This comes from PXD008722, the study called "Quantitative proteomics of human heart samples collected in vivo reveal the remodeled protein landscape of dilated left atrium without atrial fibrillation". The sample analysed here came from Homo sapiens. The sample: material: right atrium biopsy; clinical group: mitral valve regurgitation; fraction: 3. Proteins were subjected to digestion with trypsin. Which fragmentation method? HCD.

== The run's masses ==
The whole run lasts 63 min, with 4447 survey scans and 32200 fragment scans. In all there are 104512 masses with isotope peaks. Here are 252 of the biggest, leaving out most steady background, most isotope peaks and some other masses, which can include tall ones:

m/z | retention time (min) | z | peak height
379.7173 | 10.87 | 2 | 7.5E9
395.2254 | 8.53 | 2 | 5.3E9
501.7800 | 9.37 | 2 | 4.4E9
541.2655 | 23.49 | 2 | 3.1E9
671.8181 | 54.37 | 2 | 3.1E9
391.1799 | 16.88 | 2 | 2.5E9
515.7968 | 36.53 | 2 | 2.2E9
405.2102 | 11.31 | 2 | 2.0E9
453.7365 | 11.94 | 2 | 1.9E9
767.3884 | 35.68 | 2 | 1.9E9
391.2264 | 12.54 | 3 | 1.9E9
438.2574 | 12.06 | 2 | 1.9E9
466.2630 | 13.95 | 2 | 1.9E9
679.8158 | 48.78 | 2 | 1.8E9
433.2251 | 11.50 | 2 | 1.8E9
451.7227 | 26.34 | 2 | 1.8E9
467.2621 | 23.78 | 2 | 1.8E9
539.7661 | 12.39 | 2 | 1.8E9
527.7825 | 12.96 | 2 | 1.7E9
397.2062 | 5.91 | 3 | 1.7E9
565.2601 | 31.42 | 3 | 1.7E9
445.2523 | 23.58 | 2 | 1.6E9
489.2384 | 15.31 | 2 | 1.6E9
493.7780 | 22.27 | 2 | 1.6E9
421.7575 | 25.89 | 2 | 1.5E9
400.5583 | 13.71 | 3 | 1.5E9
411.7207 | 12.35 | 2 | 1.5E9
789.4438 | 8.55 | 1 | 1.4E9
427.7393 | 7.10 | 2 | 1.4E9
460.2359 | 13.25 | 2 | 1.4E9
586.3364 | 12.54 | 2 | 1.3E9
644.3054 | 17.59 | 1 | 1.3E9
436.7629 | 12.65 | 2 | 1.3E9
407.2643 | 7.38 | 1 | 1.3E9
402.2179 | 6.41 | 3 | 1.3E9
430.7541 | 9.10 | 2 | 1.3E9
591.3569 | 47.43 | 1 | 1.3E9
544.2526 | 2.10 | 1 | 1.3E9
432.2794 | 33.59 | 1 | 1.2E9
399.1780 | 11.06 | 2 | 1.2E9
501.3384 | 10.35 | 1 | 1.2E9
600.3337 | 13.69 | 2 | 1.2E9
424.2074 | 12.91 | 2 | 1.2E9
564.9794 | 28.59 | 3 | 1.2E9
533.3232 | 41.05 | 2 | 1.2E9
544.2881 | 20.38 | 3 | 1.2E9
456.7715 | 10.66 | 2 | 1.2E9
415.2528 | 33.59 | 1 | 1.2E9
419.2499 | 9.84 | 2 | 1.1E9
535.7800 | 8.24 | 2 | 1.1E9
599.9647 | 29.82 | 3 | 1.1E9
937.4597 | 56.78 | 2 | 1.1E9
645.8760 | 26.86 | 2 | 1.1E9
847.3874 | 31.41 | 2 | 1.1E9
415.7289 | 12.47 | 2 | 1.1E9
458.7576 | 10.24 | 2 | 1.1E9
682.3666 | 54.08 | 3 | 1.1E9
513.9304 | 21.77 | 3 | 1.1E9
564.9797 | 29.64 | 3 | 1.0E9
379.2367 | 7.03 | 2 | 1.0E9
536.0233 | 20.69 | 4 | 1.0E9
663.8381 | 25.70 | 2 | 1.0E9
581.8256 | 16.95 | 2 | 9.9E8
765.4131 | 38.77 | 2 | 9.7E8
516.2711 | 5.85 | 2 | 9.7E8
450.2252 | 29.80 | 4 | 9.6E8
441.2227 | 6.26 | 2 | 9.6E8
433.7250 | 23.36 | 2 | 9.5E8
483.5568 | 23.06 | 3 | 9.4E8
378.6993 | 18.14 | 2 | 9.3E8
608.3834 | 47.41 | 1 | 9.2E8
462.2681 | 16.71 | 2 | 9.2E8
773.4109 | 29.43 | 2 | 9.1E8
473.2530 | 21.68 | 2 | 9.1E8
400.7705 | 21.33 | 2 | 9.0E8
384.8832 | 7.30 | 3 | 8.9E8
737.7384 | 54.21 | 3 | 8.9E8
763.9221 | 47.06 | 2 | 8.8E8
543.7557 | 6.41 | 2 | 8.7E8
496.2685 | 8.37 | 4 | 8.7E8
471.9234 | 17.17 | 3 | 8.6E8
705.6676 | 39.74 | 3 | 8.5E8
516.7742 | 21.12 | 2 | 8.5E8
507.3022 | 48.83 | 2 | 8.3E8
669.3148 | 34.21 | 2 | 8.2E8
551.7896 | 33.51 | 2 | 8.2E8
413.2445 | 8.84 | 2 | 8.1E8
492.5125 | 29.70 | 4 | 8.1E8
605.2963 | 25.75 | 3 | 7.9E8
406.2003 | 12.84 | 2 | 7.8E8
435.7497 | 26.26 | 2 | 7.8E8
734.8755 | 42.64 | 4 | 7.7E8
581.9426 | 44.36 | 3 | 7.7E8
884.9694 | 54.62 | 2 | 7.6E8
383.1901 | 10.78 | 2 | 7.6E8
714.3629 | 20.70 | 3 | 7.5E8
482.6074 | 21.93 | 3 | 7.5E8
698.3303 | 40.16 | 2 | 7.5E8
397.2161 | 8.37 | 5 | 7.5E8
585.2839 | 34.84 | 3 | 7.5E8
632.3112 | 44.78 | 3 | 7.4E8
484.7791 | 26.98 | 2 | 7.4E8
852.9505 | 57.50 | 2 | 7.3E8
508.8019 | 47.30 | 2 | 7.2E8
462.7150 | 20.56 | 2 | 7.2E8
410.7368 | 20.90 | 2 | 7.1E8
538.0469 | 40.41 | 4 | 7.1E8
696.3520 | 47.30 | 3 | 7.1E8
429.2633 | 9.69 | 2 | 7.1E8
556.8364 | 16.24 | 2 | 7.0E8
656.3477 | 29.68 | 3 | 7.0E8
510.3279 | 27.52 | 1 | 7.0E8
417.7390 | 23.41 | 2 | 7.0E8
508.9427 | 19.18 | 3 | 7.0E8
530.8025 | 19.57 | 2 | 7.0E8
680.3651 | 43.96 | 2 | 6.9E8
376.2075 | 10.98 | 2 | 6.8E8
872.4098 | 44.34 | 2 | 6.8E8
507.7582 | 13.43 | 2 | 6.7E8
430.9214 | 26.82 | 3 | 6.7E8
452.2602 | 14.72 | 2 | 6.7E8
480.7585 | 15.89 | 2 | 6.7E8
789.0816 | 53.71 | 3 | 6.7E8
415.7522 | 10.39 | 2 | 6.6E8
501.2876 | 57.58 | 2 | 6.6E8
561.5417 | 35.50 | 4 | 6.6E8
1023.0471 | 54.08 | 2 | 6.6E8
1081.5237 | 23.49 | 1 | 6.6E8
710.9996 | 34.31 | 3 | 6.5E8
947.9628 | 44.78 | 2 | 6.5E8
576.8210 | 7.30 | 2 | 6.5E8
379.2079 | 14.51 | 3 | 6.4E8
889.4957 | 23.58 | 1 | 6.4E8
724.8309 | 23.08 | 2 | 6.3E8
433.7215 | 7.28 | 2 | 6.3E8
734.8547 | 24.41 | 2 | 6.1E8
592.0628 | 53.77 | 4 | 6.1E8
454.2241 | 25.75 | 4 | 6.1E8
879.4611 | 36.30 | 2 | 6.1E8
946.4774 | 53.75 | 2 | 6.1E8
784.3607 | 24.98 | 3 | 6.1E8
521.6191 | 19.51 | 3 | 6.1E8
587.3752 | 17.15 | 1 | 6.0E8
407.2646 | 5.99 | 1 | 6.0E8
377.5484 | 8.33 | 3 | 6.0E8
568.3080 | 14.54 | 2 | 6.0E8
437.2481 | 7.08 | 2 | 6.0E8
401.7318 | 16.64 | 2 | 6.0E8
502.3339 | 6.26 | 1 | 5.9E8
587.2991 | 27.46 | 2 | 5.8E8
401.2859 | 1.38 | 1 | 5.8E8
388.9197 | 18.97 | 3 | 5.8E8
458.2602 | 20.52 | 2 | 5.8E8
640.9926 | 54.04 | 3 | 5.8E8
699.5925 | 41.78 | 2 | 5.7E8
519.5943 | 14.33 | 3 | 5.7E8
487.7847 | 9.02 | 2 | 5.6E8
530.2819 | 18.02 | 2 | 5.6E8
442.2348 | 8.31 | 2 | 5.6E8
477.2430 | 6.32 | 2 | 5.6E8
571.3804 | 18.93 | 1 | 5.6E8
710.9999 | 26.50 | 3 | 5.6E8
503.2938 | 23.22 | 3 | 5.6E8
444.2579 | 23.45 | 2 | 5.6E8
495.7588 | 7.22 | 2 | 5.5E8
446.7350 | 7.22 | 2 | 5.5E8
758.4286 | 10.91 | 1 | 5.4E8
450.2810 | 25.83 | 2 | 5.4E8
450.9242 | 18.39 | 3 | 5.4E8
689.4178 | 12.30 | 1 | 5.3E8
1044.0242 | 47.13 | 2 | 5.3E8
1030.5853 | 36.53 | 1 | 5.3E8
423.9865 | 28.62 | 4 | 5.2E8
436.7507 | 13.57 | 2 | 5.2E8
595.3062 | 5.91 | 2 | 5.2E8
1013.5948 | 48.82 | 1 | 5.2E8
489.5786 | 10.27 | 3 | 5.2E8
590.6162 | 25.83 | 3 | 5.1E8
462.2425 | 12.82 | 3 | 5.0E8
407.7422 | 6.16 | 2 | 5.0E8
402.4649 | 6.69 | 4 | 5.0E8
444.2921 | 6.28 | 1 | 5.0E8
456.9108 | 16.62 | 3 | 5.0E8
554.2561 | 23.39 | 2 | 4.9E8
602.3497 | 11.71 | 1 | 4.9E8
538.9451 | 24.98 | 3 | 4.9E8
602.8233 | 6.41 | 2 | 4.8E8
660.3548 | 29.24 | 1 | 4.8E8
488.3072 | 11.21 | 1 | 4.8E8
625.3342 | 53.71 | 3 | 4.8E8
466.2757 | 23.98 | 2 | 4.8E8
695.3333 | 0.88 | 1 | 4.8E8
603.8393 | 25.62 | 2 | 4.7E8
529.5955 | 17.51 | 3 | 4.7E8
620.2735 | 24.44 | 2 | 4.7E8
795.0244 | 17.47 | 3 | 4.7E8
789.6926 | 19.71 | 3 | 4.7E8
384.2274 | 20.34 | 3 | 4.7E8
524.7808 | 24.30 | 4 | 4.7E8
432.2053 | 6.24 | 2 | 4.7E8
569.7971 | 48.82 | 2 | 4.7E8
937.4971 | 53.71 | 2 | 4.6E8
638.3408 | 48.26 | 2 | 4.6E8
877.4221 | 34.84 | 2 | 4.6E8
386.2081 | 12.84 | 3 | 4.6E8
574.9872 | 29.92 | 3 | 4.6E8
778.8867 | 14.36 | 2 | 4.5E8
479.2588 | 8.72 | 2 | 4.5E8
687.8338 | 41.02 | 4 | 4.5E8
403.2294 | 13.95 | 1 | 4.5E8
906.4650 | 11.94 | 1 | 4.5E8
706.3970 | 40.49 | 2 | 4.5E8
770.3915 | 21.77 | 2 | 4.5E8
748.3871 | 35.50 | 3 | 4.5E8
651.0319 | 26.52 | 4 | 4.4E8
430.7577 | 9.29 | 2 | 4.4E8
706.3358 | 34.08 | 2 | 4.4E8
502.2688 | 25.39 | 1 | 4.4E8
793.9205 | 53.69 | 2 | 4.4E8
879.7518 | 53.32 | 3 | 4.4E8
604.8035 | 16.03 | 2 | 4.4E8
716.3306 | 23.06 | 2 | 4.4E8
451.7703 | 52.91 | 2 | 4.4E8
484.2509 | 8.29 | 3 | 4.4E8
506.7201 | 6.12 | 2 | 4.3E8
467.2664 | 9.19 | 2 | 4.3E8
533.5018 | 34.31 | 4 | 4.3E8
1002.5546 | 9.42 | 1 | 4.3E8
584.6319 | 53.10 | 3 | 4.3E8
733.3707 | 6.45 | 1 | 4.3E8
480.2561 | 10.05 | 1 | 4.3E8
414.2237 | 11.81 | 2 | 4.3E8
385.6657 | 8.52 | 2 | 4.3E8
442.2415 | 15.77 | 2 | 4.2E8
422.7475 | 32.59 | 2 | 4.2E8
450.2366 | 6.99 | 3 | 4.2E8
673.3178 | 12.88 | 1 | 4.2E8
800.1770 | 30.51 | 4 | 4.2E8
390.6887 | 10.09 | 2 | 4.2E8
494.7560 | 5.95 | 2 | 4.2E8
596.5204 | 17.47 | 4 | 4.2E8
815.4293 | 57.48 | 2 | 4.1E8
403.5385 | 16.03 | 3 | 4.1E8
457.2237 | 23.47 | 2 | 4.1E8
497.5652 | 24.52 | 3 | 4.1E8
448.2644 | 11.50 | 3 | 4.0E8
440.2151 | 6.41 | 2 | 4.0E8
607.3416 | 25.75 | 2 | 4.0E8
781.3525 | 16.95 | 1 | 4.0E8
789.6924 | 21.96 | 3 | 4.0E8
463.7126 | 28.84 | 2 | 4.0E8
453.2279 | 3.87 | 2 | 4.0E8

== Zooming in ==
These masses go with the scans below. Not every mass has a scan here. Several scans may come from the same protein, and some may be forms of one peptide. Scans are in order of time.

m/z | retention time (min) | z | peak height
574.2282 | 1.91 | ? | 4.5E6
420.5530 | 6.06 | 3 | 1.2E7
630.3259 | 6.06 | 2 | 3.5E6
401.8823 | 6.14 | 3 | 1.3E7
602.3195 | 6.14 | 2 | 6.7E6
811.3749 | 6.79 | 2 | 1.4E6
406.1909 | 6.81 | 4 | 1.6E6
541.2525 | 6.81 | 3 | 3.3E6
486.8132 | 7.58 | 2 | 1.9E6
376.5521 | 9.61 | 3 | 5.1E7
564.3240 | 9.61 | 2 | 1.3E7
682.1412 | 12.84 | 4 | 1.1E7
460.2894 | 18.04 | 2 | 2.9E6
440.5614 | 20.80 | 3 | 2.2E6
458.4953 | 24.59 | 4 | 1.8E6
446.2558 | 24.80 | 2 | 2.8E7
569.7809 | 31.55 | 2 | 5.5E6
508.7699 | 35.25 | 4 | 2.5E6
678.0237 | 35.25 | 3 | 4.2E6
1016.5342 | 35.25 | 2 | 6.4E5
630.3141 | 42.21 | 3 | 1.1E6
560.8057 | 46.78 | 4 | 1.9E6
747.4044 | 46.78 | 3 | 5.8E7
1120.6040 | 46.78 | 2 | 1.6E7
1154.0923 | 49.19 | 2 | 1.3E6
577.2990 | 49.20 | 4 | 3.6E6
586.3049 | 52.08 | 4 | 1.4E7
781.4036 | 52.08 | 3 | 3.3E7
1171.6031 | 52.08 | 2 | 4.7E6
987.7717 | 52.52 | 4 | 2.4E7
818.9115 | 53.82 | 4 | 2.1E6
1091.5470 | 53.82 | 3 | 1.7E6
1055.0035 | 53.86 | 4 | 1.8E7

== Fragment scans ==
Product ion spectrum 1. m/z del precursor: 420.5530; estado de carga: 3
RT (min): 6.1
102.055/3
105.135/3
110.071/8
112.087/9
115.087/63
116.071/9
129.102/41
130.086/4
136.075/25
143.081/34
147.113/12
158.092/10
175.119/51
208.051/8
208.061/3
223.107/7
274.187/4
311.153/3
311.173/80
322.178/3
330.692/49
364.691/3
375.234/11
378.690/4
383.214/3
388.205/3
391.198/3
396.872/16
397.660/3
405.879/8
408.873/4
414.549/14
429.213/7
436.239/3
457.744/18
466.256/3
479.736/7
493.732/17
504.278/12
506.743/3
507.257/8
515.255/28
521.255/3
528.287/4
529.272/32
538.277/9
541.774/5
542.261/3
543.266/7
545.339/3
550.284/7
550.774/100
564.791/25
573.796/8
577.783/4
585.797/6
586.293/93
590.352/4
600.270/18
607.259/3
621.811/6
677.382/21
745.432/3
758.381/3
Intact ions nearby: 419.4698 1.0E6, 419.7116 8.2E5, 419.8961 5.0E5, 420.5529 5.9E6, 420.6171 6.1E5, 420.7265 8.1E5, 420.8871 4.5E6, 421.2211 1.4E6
Sequence: AAADRDRETVR
Posterior probability: 99%
Protein: Atypical kinase COQ8A, mitochondrial (COQ8A, Q8NI60)
Peaks accounted for:
- 102.06: immonium E
- 112.09: immonium R-NH3
- 115.09: a2
- 143.08: b2
- 158.09: y1-NH3
- 175.12: y1
- 274.19: y2
- 322.18: y5-NH3(2+)
- 330.69: y5(2+)
- 375.23: y3
- 378.69: b7(2+)
- 388.21: y6(2+)
- 396.87: y10(3+)
- 414.55: precursor-H2O(3+)
- 457.74: y7-NH3(2+)
- 466.26: y7(2+)
- 493.73: b9(2+)
- 504.28: y4
- 515.26: y8-NH3(2+)
- 543.27: b10(2+)
- 550.28: y9-H2O(2+)
- 550.77: y9-NH3(2+)
- 585.80: y10-H2O(2+)
- 586.29: y10-NH3(2+)
- 600.27: b6
- 758.38: y6-NH3

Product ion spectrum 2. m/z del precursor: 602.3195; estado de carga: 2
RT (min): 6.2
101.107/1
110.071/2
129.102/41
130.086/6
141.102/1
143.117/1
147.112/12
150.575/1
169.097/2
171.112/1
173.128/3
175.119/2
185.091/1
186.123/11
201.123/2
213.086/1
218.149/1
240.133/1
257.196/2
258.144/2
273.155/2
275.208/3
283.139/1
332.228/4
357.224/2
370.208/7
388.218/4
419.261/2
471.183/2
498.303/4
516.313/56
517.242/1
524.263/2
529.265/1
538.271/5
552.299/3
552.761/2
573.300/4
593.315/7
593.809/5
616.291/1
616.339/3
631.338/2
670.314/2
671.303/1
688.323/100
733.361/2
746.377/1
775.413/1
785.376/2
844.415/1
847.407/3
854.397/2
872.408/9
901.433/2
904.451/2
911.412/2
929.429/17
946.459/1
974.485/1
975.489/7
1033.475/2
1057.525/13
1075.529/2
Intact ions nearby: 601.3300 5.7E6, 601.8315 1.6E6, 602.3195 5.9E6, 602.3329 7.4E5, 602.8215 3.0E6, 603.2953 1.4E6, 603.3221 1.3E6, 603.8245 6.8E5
Sequence: SLRSEDPSGKK
Posterior probability: 99%
Protein: Atypical kinase COQ8A, mitochondrial (COQ8A, Q8NI60)
Peaks accounted for:
- 101.11: immonium K
- 129.10: y1-H2O
- 130.09: y1-NH3
- 147.11: y1
- 173.13: a2
- 185.09: int. PS
- 186.12: int. GK
- 201.12: b2
- 213.09: int. DP
- 257.20: y2-H2O
- 273.16: int. SGK
- 275.21: y2
- 332.23: y3
- 357.22: b3
- 370.21: int. PSGK
- 419.26: y4
- 498.30: y5-H2O
- 516.31: y5
- 529.27: b10(2+)
- 573.30: b5
- 593.32: precursor-H2O(2+)
- 593.81: precursor-NH3(2+)
- 631.34: y6
- 670.31: b6-H2O
- 671.30: b6-NH3
- 688.32: b6
- 785.38: b7
- 844.42: a8
- 847.41: y8
- 854.40: b8-H2O
- 872.41: b8
- 901.43: a9
- 911.41: b9-H2O
- 929.43: b9
- 1057.53: b10

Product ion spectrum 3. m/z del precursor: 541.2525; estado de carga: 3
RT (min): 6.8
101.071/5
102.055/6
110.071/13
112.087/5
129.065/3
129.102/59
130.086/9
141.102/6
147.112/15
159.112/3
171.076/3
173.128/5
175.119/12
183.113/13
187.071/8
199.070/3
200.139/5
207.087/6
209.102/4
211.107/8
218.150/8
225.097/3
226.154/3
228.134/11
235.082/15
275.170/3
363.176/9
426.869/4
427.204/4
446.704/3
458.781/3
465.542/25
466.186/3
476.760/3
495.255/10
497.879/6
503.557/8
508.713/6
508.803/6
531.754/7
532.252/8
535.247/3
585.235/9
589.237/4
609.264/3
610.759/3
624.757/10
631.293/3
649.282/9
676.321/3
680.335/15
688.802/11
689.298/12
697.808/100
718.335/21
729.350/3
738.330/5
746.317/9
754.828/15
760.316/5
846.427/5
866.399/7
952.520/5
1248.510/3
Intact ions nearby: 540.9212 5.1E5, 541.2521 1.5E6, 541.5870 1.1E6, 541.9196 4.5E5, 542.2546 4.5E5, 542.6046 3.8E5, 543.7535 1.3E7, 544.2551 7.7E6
Sequence: INPKDRC(+57.02)ESC(+57.02)SGAK
Posterior probability: 99%
Protein: DnaJ homolog subfamily A member 4 (DNAJA4, Q8WW22)
Peaks accounted for:
- 102.06: immonium E
- 112.09: immonium R-NH3
- 129.10: y1-H2O
- 130.09: y1-NH3
- 147.11: y1
- 200.14: a2
- 211.11: b2-NH3
- 218.15: y2
- 228.13: b2
- 275.17: y3
- 465.54: y12(3+)
- 503.56: y13(3+)
- 535.25: precursor-H2O(3+)
- 585.24: y10(2+)
- 609.26: y6
- 649.28: y11(2+)
- 688.80: y12-H2O(2+)
- 689.30: y12-NH3(2+)
- 697.81: y12(2+)
- 746.32: y13-NH3(2+)
- 754.83: y13(2+)

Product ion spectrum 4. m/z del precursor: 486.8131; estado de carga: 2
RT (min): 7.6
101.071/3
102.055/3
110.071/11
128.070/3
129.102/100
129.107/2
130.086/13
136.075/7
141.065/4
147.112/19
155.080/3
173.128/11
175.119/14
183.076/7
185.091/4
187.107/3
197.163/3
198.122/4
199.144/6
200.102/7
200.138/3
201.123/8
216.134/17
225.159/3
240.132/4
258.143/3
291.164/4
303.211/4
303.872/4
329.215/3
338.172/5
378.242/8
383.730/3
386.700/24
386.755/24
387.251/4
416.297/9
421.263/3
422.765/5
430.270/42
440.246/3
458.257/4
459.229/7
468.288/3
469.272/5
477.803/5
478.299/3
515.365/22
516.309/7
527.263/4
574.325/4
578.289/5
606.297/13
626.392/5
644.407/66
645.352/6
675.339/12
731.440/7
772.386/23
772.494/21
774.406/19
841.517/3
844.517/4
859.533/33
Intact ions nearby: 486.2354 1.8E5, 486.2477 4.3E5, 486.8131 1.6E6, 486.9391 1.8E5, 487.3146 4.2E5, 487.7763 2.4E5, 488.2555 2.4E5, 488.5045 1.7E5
Sequence: ISKEVIRK
Posterior probability: 99%
Protein: Enoyl-CoA delta isomerase 2 (ECI2, O75521)
Peaks accounted for:
- 102.06: immonium E
- 129.10: y1-H2O
- 130.09: y1-NH3
- 147.11: y1
- 173.13: a2
- 198.12: int. SK-H2O
- 201.12: b2
- 216.13: int. SK
- 240.13: int. KE-H2O
- 258.14: int. KE
- 303.21: y2
- 329.22: b3
- 378.24: y6-NH3(2+)
- 386.76: y6(2+)
- 416.30: y3
- 421.26: y7-H2O(2+)
- 430.27: y7(2+)
- 440.25: b4-H2O
- 458.26: b4
- 477.80: precursor-H2O(2+)
- 478.30: precursor-NH3(2+)
- 515.37: y4
- 626.39: y5-H2O
- 644.41: y5
- 772.49: y6
- 841.52: y7-H2O
- 859.53: y7

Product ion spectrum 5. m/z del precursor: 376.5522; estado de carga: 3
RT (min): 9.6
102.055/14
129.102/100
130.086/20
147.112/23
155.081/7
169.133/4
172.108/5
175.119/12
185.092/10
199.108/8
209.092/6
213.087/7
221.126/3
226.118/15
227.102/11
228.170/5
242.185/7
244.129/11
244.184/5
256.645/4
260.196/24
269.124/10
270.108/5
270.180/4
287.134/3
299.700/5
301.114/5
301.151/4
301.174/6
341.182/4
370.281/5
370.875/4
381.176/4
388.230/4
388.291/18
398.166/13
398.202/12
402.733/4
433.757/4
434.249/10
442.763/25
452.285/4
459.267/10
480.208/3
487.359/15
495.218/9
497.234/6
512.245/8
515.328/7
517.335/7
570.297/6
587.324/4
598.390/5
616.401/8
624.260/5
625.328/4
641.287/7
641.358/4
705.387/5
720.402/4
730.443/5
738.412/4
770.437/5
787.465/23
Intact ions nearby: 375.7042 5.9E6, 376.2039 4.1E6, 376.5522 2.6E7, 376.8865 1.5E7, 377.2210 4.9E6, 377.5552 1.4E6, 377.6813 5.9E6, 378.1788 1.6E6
Sequence: KDPGNEVKLK
Posterior probability: 99%
Protein: Enoyl-CoA delta isomerase 2 (ECI2, O75521)
Peaks accounted for:
- 102.06: immonium E
- 129.10: y1-H2O
- 130.09: y1-NH3
- 147.11: y1
- 155.08: int. PG
- 185.09: int. DP-CO
- 213.09: int. DP
- 226.12: b2-H2O
- 227.10: b2-NH3
- 228.17: int. VK
- 242.19: y2-H2O
- 244.13: b2
- 244.18: y4(2+)
- 260.20: y2
- 269.12: int. PGN
- 270.11: int. DPG
- 299.70: y5-H2O(2+)
- 301.11: int. GNE
- 341.18: b3
- 370.28: y3-H2O
- 370.88: precursor-NH3(3+)
- 381.18: b4-NH3
- 388.29: y3
- 398.17: int. PGNE
- 398.20: b4
- 433.76: y8-H2O(2+)
- 434.25: y8-NH3(2+)
- 442.76: y8(2+)
- 487.36: y4
- 495.22: b5-NH3
- 497.23: int. PGNEV
- 512.25: b5
- 598.39: y5-H2O
- 616.40: y5
- 624.26: b6-NH3
- 625.33: int. PGNEVK
- 641.29: b6
- 730.44: y6
- 770.44: y7-NH3
- 787.47: y7

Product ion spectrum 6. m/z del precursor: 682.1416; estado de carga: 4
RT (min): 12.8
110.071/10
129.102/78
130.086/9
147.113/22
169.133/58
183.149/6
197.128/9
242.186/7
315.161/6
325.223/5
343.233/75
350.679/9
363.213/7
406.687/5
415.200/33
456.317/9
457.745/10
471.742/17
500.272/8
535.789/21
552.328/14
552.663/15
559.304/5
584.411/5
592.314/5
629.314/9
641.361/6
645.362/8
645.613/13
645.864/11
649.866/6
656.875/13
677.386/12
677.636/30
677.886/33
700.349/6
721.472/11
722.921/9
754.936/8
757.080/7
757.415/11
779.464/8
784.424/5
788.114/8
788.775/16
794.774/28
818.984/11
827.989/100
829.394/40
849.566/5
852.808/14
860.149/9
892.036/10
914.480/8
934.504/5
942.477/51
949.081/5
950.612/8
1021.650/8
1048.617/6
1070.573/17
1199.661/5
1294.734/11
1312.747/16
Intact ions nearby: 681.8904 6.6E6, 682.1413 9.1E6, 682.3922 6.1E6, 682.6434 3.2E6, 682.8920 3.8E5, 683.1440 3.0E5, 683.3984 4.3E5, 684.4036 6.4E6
Sequence: none found

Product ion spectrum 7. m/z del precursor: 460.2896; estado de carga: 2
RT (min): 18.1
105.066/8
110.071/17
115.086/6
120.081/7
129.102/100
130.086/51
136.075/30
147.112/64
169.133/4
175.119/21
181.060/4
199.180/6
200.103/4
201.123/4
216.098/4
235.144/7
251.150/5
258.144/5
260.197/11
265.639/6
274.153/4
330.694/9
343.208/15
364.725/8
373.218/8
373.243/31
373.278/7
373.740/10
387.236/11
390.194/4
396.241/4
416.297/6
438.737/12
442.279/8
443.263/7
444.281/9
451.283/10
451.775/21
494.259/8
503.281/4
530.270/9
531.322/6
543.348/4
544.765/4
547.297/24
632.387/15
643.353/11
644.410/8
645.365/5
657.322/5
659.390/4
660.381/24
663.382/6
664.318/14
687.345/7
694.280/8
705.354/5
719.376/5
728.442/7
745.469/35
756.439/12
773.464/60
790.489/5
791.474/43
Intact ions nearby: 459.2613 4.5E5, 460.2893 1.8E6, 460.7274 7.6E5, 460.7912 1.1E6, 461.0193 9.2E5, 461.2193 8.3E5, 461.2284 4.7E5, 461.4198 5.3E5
Sequence: KFRDLLK
Posterior probability: 99%
Protein: Atypical kinase COQ8A, mitochondrial (COQ8A, Q8NI60)
Peaks accounted for:
- 120.08: immonium F
- 129.10: y1-H2O
- 130.09: y1-NH3
- 147.11: y1
- 260.20: y2
- 265.64: b4-NH3(2+)
- 274.15: b4(2+)
- 330.69: b5(2+)
- 373.28: y3
- 387.24: b6(2+)
- 396.24: y6(2+)
- 451.28: precursor-H2O(2+)
- 451.78: precursor-NH3(2+)
- 530.27: b4-NH3
- 547.30: b4
- 632.39: a5
- 643.35: b5-NH3
- 644.41: y5
- 660.38: b5
- 745.47: a6
- 756.44: b6-NH3
- 773.46: b6
- 791.47: y6

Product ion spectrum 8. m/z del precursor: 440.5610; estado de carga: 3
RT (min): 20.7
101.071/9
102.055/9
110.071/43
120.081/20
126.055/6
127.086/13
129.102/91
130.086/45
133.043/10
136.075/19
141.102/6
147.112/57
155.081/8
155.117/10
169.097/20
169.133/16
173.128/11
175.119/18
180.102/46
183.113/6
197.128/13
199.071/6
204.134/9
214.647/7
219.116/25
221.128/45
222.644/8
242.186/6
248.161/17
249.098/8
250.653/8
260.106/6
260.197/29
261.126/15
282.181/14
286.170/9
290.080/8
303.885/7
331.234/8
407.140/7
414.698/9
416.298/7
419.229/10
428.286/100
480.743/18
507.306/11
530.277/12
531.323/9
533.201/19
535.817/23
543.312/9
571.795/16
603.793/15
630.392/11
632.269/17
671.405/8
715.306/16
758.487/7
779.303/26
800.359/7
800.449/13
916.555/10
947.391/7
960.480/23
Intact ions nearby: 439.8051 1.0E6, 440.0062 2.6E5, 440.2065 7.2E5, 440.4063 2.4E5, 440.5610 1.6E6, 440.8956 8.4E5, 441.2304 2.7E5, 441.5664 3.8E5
Sequence: IM(+15.99)VC(+57.02)EKDPALK
Posterior probability: 99%
Protein: Ciliary neurotrophic factor receptor subunit alpha (CNTFR, P26992)
Peaks accounted for:
- 102.06: immonium E
- 129.10: y1-H2O
- 130.09: y1-NH3
- 133.04: immonium C(cam)
- 147.11: y1
- 197.13: b2-CH4SO
- 214.65: y4(2+)
- 242.19: y2-H2O
- 260.20: y2
- 261.13: b2
- 282.18: int. PAL
- 331.23: y3
- 407.14: int. M(+15.99)VC(+57.02)
- 419.23: precursor-CH4SO(3+)
- 428.29: y4
- 480.74: y8(2+)
- 530.28: y9(2+)
- 533.20: int. C(+57.02)EKD
- 543.31: y5
- 571.80: y10-CH4SO(2+)
- 603.79: y10(2+)
- 671.41: y6
- 800.45: y7
- 960.48: y8

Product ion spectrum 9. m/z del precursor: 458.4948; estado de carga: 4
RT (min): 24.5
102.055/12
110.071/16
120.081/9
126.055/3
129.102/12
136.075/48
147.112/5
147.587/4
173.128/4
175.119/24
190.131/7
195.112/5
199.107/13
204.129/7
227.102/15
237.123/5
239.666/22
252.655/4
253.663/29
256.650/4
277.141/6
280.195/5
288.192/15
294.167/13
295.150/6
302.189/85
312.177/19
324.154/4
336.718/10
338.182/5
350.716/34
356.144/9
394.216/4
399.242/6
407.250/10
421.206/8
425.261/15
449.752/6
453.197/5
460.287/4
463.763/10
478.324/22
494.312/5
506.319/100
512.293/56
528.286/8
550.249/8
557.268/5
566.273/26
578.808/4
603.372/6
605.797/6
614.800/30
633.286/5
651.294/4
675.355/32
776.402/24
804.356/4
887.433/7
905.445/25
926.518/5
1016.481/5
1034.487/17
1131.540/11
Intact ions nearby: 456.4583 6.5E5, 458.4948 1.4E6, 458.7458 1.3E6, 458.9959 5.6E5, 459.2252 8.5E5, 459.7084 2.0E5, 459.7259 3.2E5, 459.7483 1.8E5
Sequence: HRLVPPPEETYSLHR
Posterior probability: 99%
Protein: Atypical kinase COQ8A, mitochondrial (COQ8A, Q8NI60)
Peaks accounted for:
- 102.06: immonium E
- 110.07: immonium H
- 136.08: immonium Y
- 147.59: b2(2+)
- 175.12: y1
- 195.11: int. PP
- 199.11: int. PE-CO
- 204.13: b3(2+)
- 227.10: int. PE
- 253.66: b4(2+)
- 256.65: y4(2+)
- 277.14: b2-NH3
- 294.17: b2
- 295.15: y2-NH3
- 302.19: b5(2+)
- 312.18: y2
- 324.15: int. PPE
- 338.18: y5(2+)
- 350.72: b6(2+)
- 356.14: int. PEE
- 399.24: b7(2+)
- 407.25: b3
- 421.21: int. PPPE
- 425.26: y3
- 453.20: int. PPEE
- 463.76: b8(2+)
- 478.32: a4
- 506.32: b4
- 512.29: y4
- 528.29: b9(2+)
- 550.25: int. PPPEE
- 557.27: y9-H2O(2+)
- 566.27: y9(2+)
- 578.81: b10(2+)
- 603.37: b5
- 605.80: y10-H2O(2+)
- 614.80: y10(2+)
- 651.29: int. PPPEET
- 675.36: y5
- 776.40: y6
- 887.43: y7-H2O
- 905.45: y7
- 926.52: b8
- 1016.48: y8-H2O
- 1034.49: y8
- 1131.54: y9

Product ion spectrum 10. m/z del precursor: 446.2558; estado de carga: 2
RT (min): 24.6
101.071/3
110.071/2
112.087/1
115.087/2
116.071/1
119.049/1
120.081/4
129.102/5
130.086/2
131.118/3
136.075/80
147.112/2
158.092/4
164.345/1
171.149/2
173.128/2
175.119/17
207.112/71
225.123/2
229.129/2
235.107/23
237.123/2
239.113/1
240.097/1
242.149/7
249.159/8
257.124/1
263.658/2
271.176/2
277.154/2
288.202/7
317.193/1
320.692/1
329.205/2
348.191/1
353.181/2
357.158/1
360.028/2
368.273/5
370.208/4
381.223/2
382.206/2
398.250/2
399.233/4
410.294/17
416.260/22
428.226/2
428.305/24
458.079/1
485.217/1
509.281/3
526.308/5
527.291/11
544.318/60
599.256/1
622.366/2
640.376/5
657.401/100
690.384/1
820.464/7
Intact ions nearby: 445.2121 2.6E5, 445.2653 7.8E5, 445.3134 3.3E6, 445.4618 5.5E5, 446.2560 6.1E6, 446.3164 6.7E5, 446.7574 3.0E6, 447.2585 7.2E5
Sequence: AYLQQLR
Posterior probability: 99%
Protein: Actin-related protein 2/3 complex subunit 3 (ARPC3, O15145)
Peaks accounted for:
- 101.07: immonium Q
- 112.09: immonium R-NH3
- 136.08: immonium Y
- 158.09: y1-NH3
- 175.12: y1
- 207.11: a2
- 229.13: int. QQ-CO
- 235.11: b2
- 242.15: int. LQ
- 249.16: int. YL-CO
- 257.12: int. QQ
- 271.18: y2-NH3
- 277.15: int. YL
- 288.20: y2
- 320.69: y5-NH3(2+)
- 329.21: y5(2+)
- 348.19: b3
- 370.21: int. LQQ
- 398.25: y3-H2O
- 399.23: y3-NH3
- 416.26: y3
- 526.31: y4-H2O
- 527.29: y4-NH3
- 544.32: y4
- 640.38: y5-NH3
- 657.40: y5
- 820.46: y6

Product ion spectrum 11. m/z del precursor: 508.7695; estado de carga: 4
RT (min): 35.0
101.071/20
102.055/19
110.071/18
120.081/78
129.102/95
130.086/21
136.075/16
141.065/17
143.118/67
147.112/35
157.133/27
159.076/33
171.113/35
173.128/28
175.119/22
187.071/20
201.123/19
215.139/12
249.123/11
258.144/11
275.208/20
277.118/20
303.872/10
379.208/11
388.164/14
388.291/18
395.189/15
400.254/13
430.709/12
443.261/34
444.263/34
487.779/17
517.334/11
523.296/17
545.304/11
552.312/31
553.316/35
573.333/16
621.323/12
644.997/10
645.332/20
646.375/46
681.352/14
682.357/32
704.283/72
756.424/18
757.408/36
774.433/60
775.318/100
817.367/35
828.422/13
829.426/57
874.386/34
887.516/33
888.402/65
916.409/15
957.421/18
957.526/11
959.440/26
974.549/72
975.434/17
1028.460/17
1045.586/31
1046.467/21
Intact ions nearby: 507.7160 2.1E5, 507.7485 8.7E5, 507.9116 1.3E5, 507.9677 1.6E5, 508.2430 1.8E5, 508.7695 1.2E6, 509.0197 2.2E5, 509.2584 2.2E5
Sequence: VASERDTDIASLQEELKK
Posterior probability: 99%
Protein: Sarcolemmal membrane-associated protein (SLMAP, Q14BN4)
Peaks accounted for:
- 101.07: immonium Q
- 102.06: immonium E
- 129.10: y1-H2O
- 130.09: y1-NH3
- 143.12: a2
- 147.11: y1
- 171.11: b2
- 258.14: b3
- 275.21: y2
- 379.21: y6-NH3(2+)
- 388.29: y3
- 444.26: y7(2+)
- 487.78: y8(2+)
- 517.33: y4
- 523.30: y9(2+)
- 621.32: y16(3+)
- 645.00: y17(3+)
- 645.33: y17(3+) isotope
- 646.38: y5
- 756.42: y6-H2O
- 757.41: y6-NH3
- 774.43: y6
- 874.39: b8
- 887.52: y7
- 957.53: y8-NH3
- 974.55: y8
- 1045.59: y9

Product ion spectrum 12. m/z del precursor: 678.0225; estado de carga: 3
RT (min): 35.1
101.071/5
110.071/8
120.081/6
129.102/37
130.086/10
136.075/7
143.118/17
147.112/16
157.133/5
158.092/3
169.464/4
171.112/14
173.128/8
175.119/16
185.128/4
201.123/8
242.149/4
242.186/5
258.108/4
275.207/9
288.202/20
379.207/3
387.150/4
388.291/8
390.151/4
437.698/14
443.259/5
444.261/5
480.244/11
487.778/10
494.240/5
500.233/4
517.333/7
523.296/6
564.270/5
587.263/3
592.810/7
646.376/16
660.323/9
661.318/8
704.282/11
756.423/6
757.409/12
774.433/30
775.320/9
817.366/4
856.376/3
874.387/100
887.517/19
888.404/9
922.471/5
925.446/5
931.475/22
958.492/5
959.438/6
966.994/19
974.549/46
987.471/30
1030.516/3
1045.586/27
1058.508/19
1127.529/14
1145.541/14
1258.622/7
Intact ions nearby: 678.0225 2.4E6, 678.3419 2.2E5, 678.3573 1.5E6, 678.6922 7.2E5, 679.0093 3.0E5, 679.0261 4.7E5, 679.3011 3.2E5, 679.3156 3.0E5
Same neutral mass as scan 11, in a different charge state and at about the same time. The peaks in common include scan 11's y5, y6, y7, y7(2+), y8, y8(2+), y9 and y9(2+).
Sequence: VASERDTDIASLQEELKK
Posterior probability: 99%
Protein: Sarcolemmal membrane-associated protein (SLMAP, Q14BN4)
Peaks accounted for:
- 101.07: immonium Q
- 129.10: y1-H2O
- 130.09: y1-NH3
- 143.12: a2
- 147.11: y1
- 157.13: int. IA-CO
- 171.11: b2
- 173.13: int. SL-CO
- 185.13: int. IA
- 201.12: int. SL
- 242.15: int. LQ
- 242.19: int. LK
- 258.11: int. QE
- 275.21: y2
- 379.21: y6-NH3(2+)
- 387.15: int. QEE
- 388.29: y3
- 437.70: b8(2+)
- 444.26: y7(2+)
- 487.78: y8(2+)
- 494.24: b9(2+)
- 500.23: int. LQEE
- 517.33: y4
- 523.30: y9(2+)
- 564.27: b11-H2O(2+)
- 646.38: y5
- 756.42: y6-H2O
- 757.41: y6-NH3
- 774.43: y6
- 856.38: b8-H2O
- 874.39: b8
- 887.52: y7
- 922.47: y16-H2O(2+)
- 931.48: y16(2+)
- 966.99: y17(2+)
- 974.55: y8
- 987.47: b9
- 1030.52: a10
- 1045.59: y9
- 1058.51: b10
- 1127.53: b11-H2O
- 1145.54: b11
- 1258.62: b12

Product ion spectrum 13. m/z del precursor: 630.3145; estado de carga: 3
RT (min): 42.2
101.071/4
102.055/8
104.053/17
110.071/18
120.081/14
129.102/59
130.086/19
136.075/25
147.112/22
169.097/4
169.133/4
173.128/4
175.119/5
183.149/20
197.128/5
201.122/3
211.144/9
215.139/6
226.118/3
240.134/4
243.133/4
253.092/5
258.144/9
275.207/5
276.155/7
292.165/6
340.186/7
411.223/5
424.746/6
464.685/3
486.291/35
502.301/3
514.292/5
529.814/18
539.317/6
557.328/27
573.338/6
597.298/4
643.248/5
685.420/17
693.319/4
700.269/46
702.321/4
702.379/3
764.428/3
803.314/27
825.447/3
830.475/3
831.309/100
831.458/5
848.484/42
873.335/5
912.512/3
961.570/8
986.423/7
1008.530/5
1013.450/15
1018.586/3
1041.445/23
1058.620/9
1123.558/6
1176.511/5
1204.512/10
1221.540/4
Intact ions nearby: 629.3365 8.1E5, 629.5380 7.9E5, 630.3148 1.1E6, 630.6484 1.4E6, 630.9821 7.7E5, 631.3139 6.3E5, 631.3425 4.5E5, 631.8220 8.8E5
Sequence: C(+39.99)VRDEGMPIYKAPLEK
Posterior probability: 70%
Protein: DnaJ homolog subfamily A member 4 (DNAJA4, Q8WW22), if the peptide is right
Peaks accounted for:
- 102.06: immonium E
- 104.05: immonium M
- 129.10: y1-H2O
- 130.09: y1-NH3
- 136.08: immonium Y
- 147.11: y1
- 169.10: int. AP
- 183.15: int. PI-CO
- 211.14: int. PI
- 215.14: int. LE-CO
- 243.13: int. LE
- 258.14: y2-H2O
- 276.16: y2
- 292.17: int. YK
- 340.19: int. PLE
- 411.22: int. APLE
- 424.75: y7(2+)
- 464.69: b8(2+)
- 486.29: y4
- 502.30: int. PIYK
- 529.81: y9(2+)
- 539.32: y5-H2O
- 557.33: y5
- 573.34: int. PIYKA
- 643.25: b5
- 685.42: y6
- 693.32: b12-H2O(2+)
- 700.27: b6
- 702.32: b12(2+)
- 803.31: a7
- 830.48: y7-H2O
- 831.31: b7
- 831.46: y7-NH3
- 848.48: y7
- 961.57: y8
- 1013.45: a9
- 1041.45: b9
- 1058.62: y9
- 1176.51: a10
- 1204.51: b10

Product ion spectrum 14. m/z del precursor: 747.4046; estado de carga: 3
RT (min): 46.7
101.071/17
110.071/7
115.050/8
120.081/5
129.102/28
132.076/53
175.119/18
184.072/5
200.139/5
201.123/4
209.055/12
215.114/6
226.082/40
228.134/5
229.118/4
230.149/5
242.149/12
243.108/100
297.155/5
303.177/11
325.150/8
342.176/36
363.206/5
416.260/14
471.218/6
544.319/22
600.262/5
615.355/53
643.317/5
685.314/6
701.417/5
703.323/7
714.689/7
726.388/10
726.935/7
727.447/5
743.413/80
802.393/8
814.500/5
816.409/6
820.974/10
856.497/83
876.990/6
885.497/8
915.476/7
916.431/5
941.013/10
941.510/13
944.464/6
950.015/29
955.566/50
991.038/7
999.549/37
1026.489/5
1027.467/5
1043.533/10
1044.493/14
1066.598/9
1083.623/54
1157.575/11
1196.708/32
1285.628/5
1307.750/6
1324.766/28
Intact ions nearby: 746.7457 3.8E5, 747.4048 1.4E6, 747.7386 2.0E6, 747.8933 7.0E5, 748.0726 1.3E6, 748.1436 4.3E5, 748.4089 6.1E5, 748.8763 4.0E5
Sequence: NQVEESTKQIQVLQAQLQR
Posterior probability: 99%
Protein: Sarcolemmal membrane-associated protein (SLMAP, Q14BN4)
Peaks accounted for:
- 101.07: immonium Q
- 175.12: y1
- 200.14: int. QV-CO
- 201.12: int. VE-CO
- 215.11: a2
- 226.08: b2-NH3
- 228.13: int. QV
- 229.12: int. VE
- 230.15: int. TK
- 242.15: int. QI
- 243.11: b2
- 303.18: y2
- 325.15: b3-NH3
- 342.18: b3
- 416.26: y3
- 471.22: b4
- 544.32: y4
- 600.26: b5
- 615.36: y5
- 643.32: b11(2+)
- 726.39: y6-NH3
- 726.94: y12(2+)
- 743.41: y6
- 820.97: y14(2+)
- 856.50: y7
- 885.50: y15(2+)
- 916.43: b8
- 941.01: y16-H2O(2+)
- 941.51: y16-NH3(2+)
- 950.02: y16(2+)
- 955.57: y8
- 991.04: y17-NH3(2+)
- 999.55: y17(2+)
- 1026.49: b9-H2O
- 1027.47: b9-NH3
- 1044.49: b9
- 1066.60: y9-NH3
- 1083.62: y9
- 1157.58: b10
- 1196.71: y10
- 1285.63: b11
- 1307.75: y11-NH3
- 1324.77: y11

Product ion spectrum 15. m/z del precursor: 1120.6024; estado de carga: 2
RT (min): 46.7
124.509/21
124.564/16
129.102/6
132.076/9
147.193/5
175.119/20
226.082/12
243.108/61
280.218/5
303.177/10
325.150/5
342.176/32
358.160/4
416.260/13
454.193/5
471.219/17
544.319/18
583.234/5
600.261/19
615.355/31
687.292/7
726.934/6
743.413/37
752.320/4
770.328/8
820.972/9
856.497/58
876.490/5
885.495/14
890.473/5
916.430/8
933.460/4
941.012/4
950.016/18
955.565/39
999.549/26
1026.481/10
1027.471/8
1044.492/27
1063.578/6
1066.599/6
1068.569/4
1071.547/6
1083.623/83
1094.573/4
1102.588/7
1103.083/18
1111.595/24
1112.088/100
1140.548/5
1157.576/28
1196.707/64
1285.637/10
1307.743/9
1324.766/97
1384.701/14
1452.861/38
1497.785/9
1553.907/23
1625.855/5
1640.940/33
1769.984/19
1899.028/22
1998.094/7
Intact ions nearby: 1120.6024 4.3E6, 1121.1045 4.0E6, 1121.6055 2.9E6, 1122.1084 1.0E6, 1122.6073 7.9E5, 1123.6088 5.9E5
The same neutral mass as scan 14, at another charge and at about the same time. Recurring here: that scan's y9, y10, y11, y12(2+), y14(2+), y15(2+), y16(2+) and y17(2+).
Sequence: NQVEESTKQIQVLQAQLQR
Posterior probability: 99%
Protein: Sarcolemmal membrane-associated protein (SLMAP, Q14BN4)
Peaks accounted for:
- 175.12: y1
- 226.08: b2-NH3
- 243.11: b2
- 303.18: y2
- 325.15: b3-NH3
- 342.18: b3
- 358.16: int. VEE
- 416.26: y3
- 454.19: b4-NH3
- 471.22: b4
- 544.32: y4
- 583.23: b5-NH3
- 600.26: b5
- 615.36: y5
- 687.29: b6
- 726.93: y12(2+)
- 743.41: y6
- 770.33: b7-H2O
- 820.97: y14(2+)
- 856.50: y7
- 876.49: y15-H2O(2+)
- 885.50: y15(2+)
- 916.43: b8
- 941.01: y16-H2O(2+)
- 950.02: y16(2+)
- 955.57: y8
- 999.55: y17(2+)
- 1026.48: b9-H2O
- 1027.47: b9-NH3
- 1044.49: b9
- 1063.58: y18(2+)
- 1066.60: y9-NH3
- 1083.62: y9
- 1111.60: precursor-H2O(2+)
- 1112.09: precursor-NH3(2+)
- 1140.55: b10-NH3
- 1157.58: b10
- 1196.71: y10
- 1285.64: b11
- 1307.74: y11-NH3
- 1324.77: y11
- 1384.70: b12
- 1452.86: y12
- 1497.79: b13
- 1553.91: y13
- 1625.86: b14
- 1640.94: y14
- 1769.98: y15
- 1899.03: y16
- 1998.09: y17

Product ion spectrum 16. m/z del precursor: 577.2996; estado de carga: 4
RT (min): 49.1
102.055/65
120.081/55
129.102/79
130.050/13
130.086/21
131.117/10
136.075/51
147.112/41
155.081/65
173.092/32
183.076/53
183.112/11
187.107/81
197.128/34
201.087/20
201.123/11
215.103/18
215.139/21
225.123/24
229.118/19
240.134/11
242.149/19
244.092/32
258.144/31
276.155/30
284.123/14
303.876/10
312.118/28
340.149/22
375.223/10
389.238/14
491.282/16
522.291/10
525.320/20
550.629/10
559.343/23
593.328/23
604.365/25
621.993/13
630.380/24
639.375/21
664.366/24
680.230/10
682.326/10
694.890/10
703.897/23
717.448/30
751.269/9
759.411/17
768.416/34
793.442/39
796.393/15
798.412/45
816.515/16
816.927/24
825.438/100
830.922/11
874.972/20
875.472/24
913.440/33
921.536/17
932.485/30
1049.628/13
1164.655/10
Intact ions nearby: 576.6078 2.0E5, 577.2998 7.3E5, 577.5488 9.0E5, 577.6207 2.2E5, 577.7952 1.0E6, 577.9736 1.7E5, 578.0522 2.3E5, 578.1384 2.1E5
Sequence: EAELDVNEELDKKYAGLLEK
Posterior probability: 99%
Protein: Platelet-activating factor acetylhydrolase IB subunit beta (PAFAH1B1, P43034)
Peaks accounted for:
- 102.06: a1
- 129.10: y1-H2O
- 130.09: y1-NH3
- 136.08: immonium Y
- 147.11: y1
- 173.09: a2
- 183.08: b2-H2O
- 187.11: int. DV-CO
- 201.09: b2
- 201.12: int. LD-CO
- 215.10: int. DV
- 229.12: int. LD
- 242.15: int. AGL
- 244.09: int. NE
- 258.14: y2-H2O
- 276.16: y2
- 312.12: b3-H2O
- 389.24: y3
- 525.32: y9(2+)
- 550.63: y14(3+)
- 559.34: y5
- 621.99: y16(3+)
- 630.38: y6
- 639.38: y11(2+)
- 694.89: y12-H2O(2+)
- 703.90: y12(2+)
- 759.41: y13-H2O(2+)
- 768.42: y13(2+)
- 793.44: y7
- 816.93: y14-NH3(2+)
- 825.44: y14(2+)
- 874.97: y15(2+)
- 875.47: y15(2+) isotope
- 921.54: y8
- 932.49: y16(2+)
- 1049.63: y9
- 1164.66: y10

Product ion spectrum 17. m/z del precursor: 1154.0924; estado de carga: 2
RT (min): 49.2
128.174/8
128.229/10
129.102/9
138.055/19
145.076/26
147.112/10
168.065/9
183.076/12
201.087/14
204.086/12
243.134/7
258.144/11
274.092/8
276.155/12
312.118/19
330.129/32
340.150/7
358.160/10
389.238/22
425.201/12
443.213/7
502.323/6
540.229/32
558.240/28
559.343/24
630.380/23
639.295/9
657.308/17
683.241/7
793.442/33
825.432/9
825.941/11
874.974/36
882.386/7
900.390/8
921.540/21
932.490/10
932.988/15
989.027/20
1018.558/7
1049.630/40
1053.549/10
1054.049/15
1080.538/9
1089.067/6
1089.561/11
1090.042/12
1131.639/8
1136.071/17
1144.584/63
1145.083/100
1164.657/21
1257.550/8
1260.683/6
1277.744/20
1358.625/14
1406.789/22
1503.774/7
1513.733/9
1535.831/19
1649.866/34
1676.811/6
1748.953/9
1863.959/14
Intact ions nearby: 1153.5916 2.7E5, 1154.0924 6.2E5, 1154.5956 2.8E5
Sequence: EAELDVNEELDKKYAGLLEK isolated at M+1
Posterior probability: 99%
Protein: Platelet-activating factor acetylhydrolase IB subunit beta (PAFAH1B1, P43034)
Peaks accounted for:
- 129.10: y1-H2O
- 147.11: y1
- 183.08: b2-H2O
- 201.09: b2
- 243.13: int. EL
- 258.14: y2-H2O
- 276.16: y2
- 312.12: b3-H2O
- 330.13: b3
- 340.15: int. ELD-H2O
- 358.16: int. ELD
- 389.24: y3
- 425.20: b4-H2O
- 443.21: b4
- 502.32: y4
- 540.23: b5-H2O
- 558.24: b5
- 559.34: y5
- 630.38: y6
- 639.30: b6-H2O
- 657.31: b6
- 793.44: y7
- 825.43: y14(2+)
- 874.97: y15(2+)
- 882.39: b8-H2O
- 900.39: b8
- 921.54: y8
- 932.49: y16(2+)
- 932.99: y16(2+) isotope
- 989.03: y17(2+)
- 1049.63: y9
- 1053.55: y18(2+)
- 1054.05: y18(2+) isotope
- 1080.54: b19(2+)
- 1089.07: y19(2+)
- 1089.56: y19(2+) isotope
- 1144.58: precursor-H2O(2+)
- 1145.08: precursor-NH3(2+)
- 1164.66: y10
- 1257.55: b11
- 1277.74: y11
- 1406.79: y12
- 1513.73: b13
- 1535.83: y13
- 1649.87: y14
- 1676.81: b14
- 1748.95: y15
- 1863.96: y16

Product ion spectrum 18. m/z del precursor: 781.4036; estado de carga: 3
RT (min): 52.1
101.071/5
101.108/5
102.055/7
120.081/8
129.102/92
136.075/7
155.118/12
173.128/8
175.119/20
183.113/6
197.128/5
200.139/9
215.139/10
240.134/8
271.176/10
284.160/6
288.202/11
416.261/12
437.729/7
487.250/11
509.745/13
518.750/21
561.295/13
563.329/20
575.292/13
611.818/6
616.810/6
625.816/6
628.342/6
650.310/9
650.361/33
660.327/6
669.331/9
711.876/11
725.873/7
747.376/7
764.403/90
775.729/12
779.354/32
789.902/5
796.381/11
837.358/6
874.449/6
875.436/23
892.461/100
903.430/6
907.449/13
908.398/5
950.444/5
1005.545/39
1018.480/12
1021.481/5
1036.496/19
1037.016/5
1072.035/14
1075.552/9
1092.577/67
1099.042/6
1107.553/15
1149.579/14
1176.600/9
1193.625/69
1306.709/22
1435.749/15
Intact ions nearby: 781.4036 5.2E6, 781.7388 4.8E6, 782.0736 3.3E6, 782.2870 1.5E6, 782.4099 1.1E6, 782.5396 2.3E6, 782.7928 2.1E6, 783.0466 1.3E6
Sequence: KAASEYEKEITSLQNSFQLR
Posterior probability: 99%
Protein: Sarcolemmal membrane-associated protein (SLMAP, Q14BN4)
Peaks accounted for:
- 101.07: immonium Q
- 101.11: a1
- 102.06: immonium E
- 120.08: immonium F
- 136.08: immonium Y
- 175.12: y1
- 183.11: b2-NH3
- 197.13: int. IT-H2O
- 200.14: b2
- 215.14: int. IT
- 271.18: b3
- 288.20: y2
- 416.26: y3
- 437.73: y7-H2O(2+)
- 487.25: b5
- 509.75: b9-H2O(2+)
- 518.75: b9(2+)
- 563.33: y4
- 575.29: b10(2+)
- 616.81: b11-H2O(2+)
- 625.82: b11(2+)
- 650.31: b6
- 650.36: y5
- 660.33: b12-H2O(2+)
- 669.33: b12(2+)
- 725.87: b13(2+)
- 747.38: y6-NH3
- 764.40: y6
- 775.73: precursor-NH3(3+)
- 779.35: b7
- 789.90: b14(2+)
- 874.45: y7-H2O
- 875.44: y7-NH3
- 892.46: y7
- 907.45: b8
- 1005.55: y8
- 1018.48: b9-H2O
- 1036.50: b9
- 1072.04: y18(2+)
- 1075.55: y9-NH3
- 1092.58: y9
- 1099.04: y19-NH3(2+)
- 1107.55: y19(2+)
- 1149.58: b10
- 1176.60: y10-NH3
- 1193.63: y10
- 1306.71: y11
- 1435.75: y12

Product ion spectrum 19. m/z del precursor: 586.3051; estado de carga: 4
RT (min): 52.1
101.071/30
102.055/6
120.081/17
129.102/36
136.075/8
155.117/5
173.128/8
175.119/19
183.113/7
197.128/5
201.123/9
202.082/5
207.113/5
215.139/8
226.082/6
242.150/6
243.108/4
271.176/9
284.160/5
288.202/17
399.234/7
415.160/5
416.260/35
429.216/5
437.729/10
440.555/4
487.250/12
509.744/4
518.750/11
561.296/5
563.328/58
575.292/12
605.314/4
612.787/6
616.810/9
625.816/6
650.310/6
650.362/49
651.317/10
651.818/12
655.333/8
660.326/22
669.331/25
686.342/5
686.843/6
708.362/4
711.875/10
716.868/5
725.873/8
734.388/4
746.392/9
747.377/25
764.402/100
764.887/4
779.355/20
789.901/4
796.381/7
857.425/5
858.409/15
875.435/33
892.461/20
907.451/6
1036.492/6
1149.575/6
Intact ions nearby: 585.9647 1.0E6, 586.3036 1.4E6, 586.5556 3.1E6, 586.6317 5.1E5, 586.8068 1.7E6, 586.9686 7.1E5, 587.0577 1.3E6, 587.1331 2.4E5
The same neutral mass as scan 18, at another charge and at about the same time. The peaks in common include that scan's b14(2+), y1, y2, y3, y4, y5, y6 and y7.
Sequence: KAASEYEKEITSLQNSFQLR
Posterior probability: 99%
Protein: Sarcolemmal membrane-associated protein (SLMAP, Q14BN4)
Peaks accounted for:
- 101.07: immonium Q
- 102.06: immonium E
- 120.08: immonium F
- 136.08: immonium Y
- 173.13: int. SL-CO
- 175.12: y1
- 183.11: b2-NH3
- 197.13: int. IT-H2O
- 201.12: int. SL
- 202.08: int. NS
- 215.14: int. IT
- 242.15: int. LQ
- 243.11: int. QN
- 271.18: b3
- 288.20: y2
- 399.23: y3-NH3
- 416.26: y3
- 437.73: y7-H2O(2+)
- 487.25: b5
- 509.74: b9-H2O(2+)
- 518.75: b9(2+)
- 563.33: y4
- 575.29: b10(2+)
- 616.81: b11-H2O(2+)
- 625.82: b11(2+)
- 650.31: b6
- 650.36: y5
- 660.33: b12-H2O(2+)
- 669.33: b12(2+)
- 716.87: b13-H2O(2+)
- 725.87: b13(2+)
- 746.39: y6-H2O
- 747.38: y6-NH3
- 764.40: y6
- 779.36: b7
- 789.90: b14(2+)
- 875.44: y7-NH3
- 892.46: y7
- 907.45: b8
- 1036.49: b9
- 1149.58: b10

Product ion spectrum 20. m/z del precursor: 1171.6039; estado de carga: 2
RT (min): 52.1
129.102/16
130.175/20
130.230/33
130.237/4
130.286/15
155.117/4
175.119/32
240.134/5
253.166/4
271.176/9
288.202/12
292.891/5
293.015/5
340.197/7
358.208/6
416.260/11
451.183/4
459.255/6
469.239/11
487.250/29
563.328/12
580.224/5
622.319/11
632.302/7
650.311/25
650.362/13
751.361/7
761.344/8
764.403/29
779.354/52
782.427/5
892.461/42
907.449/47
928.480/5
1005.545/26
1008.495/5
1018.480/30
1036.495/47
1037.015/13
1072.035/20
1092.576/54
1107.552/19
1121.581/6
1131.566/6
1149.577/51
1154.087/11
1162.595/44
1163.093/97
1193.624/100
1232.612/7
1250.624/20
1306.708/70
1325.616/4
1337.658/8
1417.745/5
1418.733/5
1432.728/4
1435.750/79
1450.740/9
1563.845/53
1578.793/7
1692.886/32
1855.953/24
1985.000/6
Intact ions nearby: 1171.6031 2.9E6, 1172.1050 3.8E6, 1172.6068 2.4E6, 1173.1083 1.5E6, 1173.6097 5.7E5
The same neutral mass as scan 19, in a different charge state and at about the same time. The peaks in common include scan 19's b10, y1, y2, y3, y4, y5, y6 and y7.
Sequence: KAASEYEKEITSLQNSFQLR
Posterior probability: 99%
Protein: Sarcolemmal membrane-associated protein (SLMAP, Q14BN4)
Peaks accounted for:
- 175.12: y1
- 253.17: b3-H2O
- 271.18: b3
- 288.20: y2
- 340.20: b4-H2O
- 358.21: b4
- 416.26: y3
- 451.18: int. ASEY
- 459.26: a5
- 469.24: b5-H2O
- 487.25: b5
- 563.33: y4
- 622.32: a6
- 632.30: b6-H2O
- 650.31: b6
- 650.36: y5
- 751.36: a7
- 761.34: b7-H2O
- 764.40: y6
- 779.35: b7
- 782.43: y13(2+)
- 892.46: y7
- 907.45: b8
- 928.48: y15(2+)
- 1005.55: y8
- 1008.50: a9
- 1018.48: b9-H2O
- 1036.50: b9
- 1072.04: y18(2+)
- 1092.58: y9
- 1107.55: y19(2+)
- 1121.58: a10
- 1131.57: b10-H2O
- 1149.58: b10
- 1162.60: precursor-H2O(2+)
- 1163.09: precursor-NH3(2+)
- 1193.62: y10
- 1232.61: b11-H2O
- 1250.62: b11
- 1306.71: y11
- 1337.66: b12
- 1417.75: y12-H2O
- 1418.73: y12-NH3
- 1432.73: b13-H2O
- 1435.75: y12
- 1450.74: b13
- 1563.85: y13
- 1578.79: b14
- 1692.89: y14
- 1855.95: y15
- 1985.00: y16

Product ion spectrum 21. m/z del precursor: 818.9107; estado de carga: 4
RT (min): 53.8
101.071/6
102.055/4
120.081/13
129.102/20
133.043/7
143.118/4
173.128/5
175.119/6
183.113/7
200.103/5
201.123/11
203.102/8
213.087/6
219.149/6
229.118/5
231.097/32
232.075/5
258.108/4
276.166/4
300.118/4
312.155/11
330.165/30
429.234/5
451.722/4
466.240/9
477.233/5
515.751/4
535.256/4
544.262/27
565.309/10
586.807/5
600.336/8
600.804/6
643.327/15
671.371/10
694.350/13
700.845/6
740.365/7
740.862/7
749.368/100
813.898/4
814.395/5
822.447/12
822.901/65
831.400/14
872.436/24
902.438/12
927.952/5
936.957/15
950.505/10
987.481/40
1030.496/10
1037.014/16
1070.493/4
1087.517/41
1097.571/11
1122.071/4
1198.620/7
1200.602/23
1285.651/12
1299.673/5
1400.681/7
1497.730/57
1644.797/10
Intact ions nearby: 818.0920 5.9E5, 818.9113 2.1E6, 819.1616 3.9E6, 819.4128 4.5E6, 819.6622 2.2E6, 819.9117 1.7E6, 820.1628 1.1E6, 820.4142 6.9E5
Sequence: KLTAGEAC(+57.02)AQGLVTEVFPDSTFQKEVW(+3.99)TR
Posterior probability: 90%
Protein: Enoyl-CoA delta isomerase 2 (ECI2, O75521)
Peaks accounted for:
- 101.07: immonium Q
- 102.06: immonium E
- 120.08: immonium F
- 133.04: immonium C(cam)
- 173.13: int. VT-CO
- 175.12: y1
- 183.11: int. VT-H2O
- 200.10: int. AQ
- 201.12: int. VT
- 203.10: int. TE-CO
- 213.09: int. PD
- 229.12: int. EV
- 231.10: int. TE
- 232.08: int. AC(+57.02)
- 258.11: int. AGE
- 276.17: y2
- 300.12: int. PDS
- 312.16: int. VTE-H2O
- 330.17: int. VTE
- 429.23: int. VTEV
- 451.72: b9(2+)
- 466.24: y3
- 477.23: int. TEVF
- 515.75: b10(2+)
- 535.26: b11-H2O(2+)
- 544.26: b11(2+)
- 565.31: y4
- 600.34: b6
- 600.80: b12(2+)
- 643.33: y10(2+)
- 671.37: b7
- 694.35: y5
- 700.85: y11(2+)
- 740.37: y12-H2O(2+)
- 740.86: y12-NH3(2+)
- 749.37: y12(2+)
- 813.90: y13-H2O(2+)
- 814.40: y13-H2O(2+) isotope
- 822.45: y6
- 822.90: y13(2+)
- 831.40: b8
- 872.44: y14(2+)
- 902.44: b9
- 927.95: y15-H2O(2+)
- 936.96: y15(2+)
- 950.51: y7
- 987.48: y16(2+)
- 1030.50: b10
- 1037.01: y17(2+)
- 1070.49: b11-NH3
- 1087.52: b11
- 1097.57: y8
- 1122.07: y19(2+)
- 1198.62: y9
- 1200.60: b12
- 1285.65: y10
- 1299.67: b13
- 1400.68: y11
- 1497.73: y12
- 1644.80: y13

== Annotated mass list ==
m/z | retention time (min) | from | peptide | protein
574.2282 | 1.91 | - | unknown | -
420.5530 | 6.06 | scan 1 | AAADRDRETVR | COQ8A
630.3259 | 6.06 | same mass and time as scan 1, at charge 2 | AAADRDRETVR | COQ8A
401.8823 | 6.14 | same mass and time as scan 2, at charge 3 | SLRSEDPSGKK | COQ8A
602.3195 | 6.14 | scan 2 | SLRSEDPSGKK | COQ8A
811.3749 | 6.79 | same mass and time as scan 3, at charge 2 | INPKDRC(+57.02)ESC(+57.02)SGAK | DNAJA4
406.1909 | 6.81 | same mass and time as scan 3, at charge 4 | INPKDRC(+57.02)ESC(+57.02)SGAK | DNAJA4
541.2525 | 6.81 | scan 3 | INPKDRC(+57.02)ESC(+57.02)SGAK | DNAJA4
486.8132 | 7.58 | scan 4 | ISKEVIRK | ECI2
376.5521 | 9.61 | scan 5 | KDPGNEVKLK | ECI2
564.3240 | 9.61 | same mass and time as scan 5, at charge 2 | KDPGNEVKLK | ECI2
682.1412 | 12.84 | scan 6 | unknown | -
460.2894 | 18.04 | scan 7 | KFRDLLK | COQ8A
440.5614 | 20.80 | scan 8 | IM(+15.99)VC(+57.02)EKDPALK | CNTFR
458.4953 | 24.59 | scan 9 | HRLVPPPEETYSLHR | COQ8A
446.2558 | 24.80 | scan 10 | AYLQQLR | ARPC3
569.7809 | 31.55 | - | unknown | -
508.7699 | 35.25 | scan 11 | VASERDTDIASLQEELKK | SLMAP
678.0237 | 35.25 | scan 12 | VASERDTDIASLQEELKK | SLMAP
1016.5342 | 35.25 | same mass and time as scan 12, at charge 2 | VASERDTDIASLQEELKK | SLMAP
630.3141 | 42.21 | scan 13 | C(+39.99)VRDEGMPIYKAPLEK (uncertain) | DNAJA4, if the peptide is right
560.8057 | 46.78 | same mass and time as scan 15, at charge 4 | NQVEESTKQIQVLQAQLQR | SLMAP
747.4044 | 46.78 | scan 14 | NQVEESTKQIQVLQAQLQR | SLMAP
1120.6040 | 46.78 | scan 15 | NQVEESTKQIQVLQAQLQR | SLMAP
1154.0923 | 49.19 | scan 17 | EAELDVNEELDKKYAGLLEK isolated at M+1 | PAFAH1B1
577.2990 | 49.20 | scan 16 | EAELDVNEELDKKYAGLLEK | PAFAH1B1
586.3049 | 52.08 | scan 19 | KAASEYEKEITSLQNSFQLR | SLMAP
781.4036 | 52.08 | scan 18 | KAASEYEKEITSLQNSFQLR | SLMAP
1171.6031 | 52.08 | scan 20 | KAASEYEKEITSLQNSFQLR | SLMAP
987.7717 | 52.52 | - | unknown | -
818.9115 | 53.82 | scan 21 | KLTAGEAC(+57.02)AQGLVTEVFPDSTFQKEVW(+3.99)TR | ECI2
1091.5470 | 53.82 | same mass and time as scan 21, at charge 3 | KLTAGEAC(+57.02)AQGLVTEVFPDSTFQKEVW(+3.99)TR | ECI2
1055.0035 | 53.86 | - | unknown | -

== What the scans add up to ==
- Scans 1, 2, 7 and 9: 4 peptides of Atypical kinase COQ8A, mitochondrial (COQ8A, Q8NI60). These scans cover residues 236-246, 417-423, 528-538 and 597-611 of its 647 residues.
- Scans 4, 5 and 21: 3 peptides of Enoyl-CoA delta isomerase 2 (ECI2, O75521). These scans cover residues 55-64, 305-333 and 347-354 of its 394 residues.
- Scans 11, 12, 14, 15, 18, 19 and 20: 3 peptides of Sarcolemmal membrane-associated protein (SLMAP, Q14BN4). These scans cover residues 536-554, 594-611 and 621-640 of its 828 residues.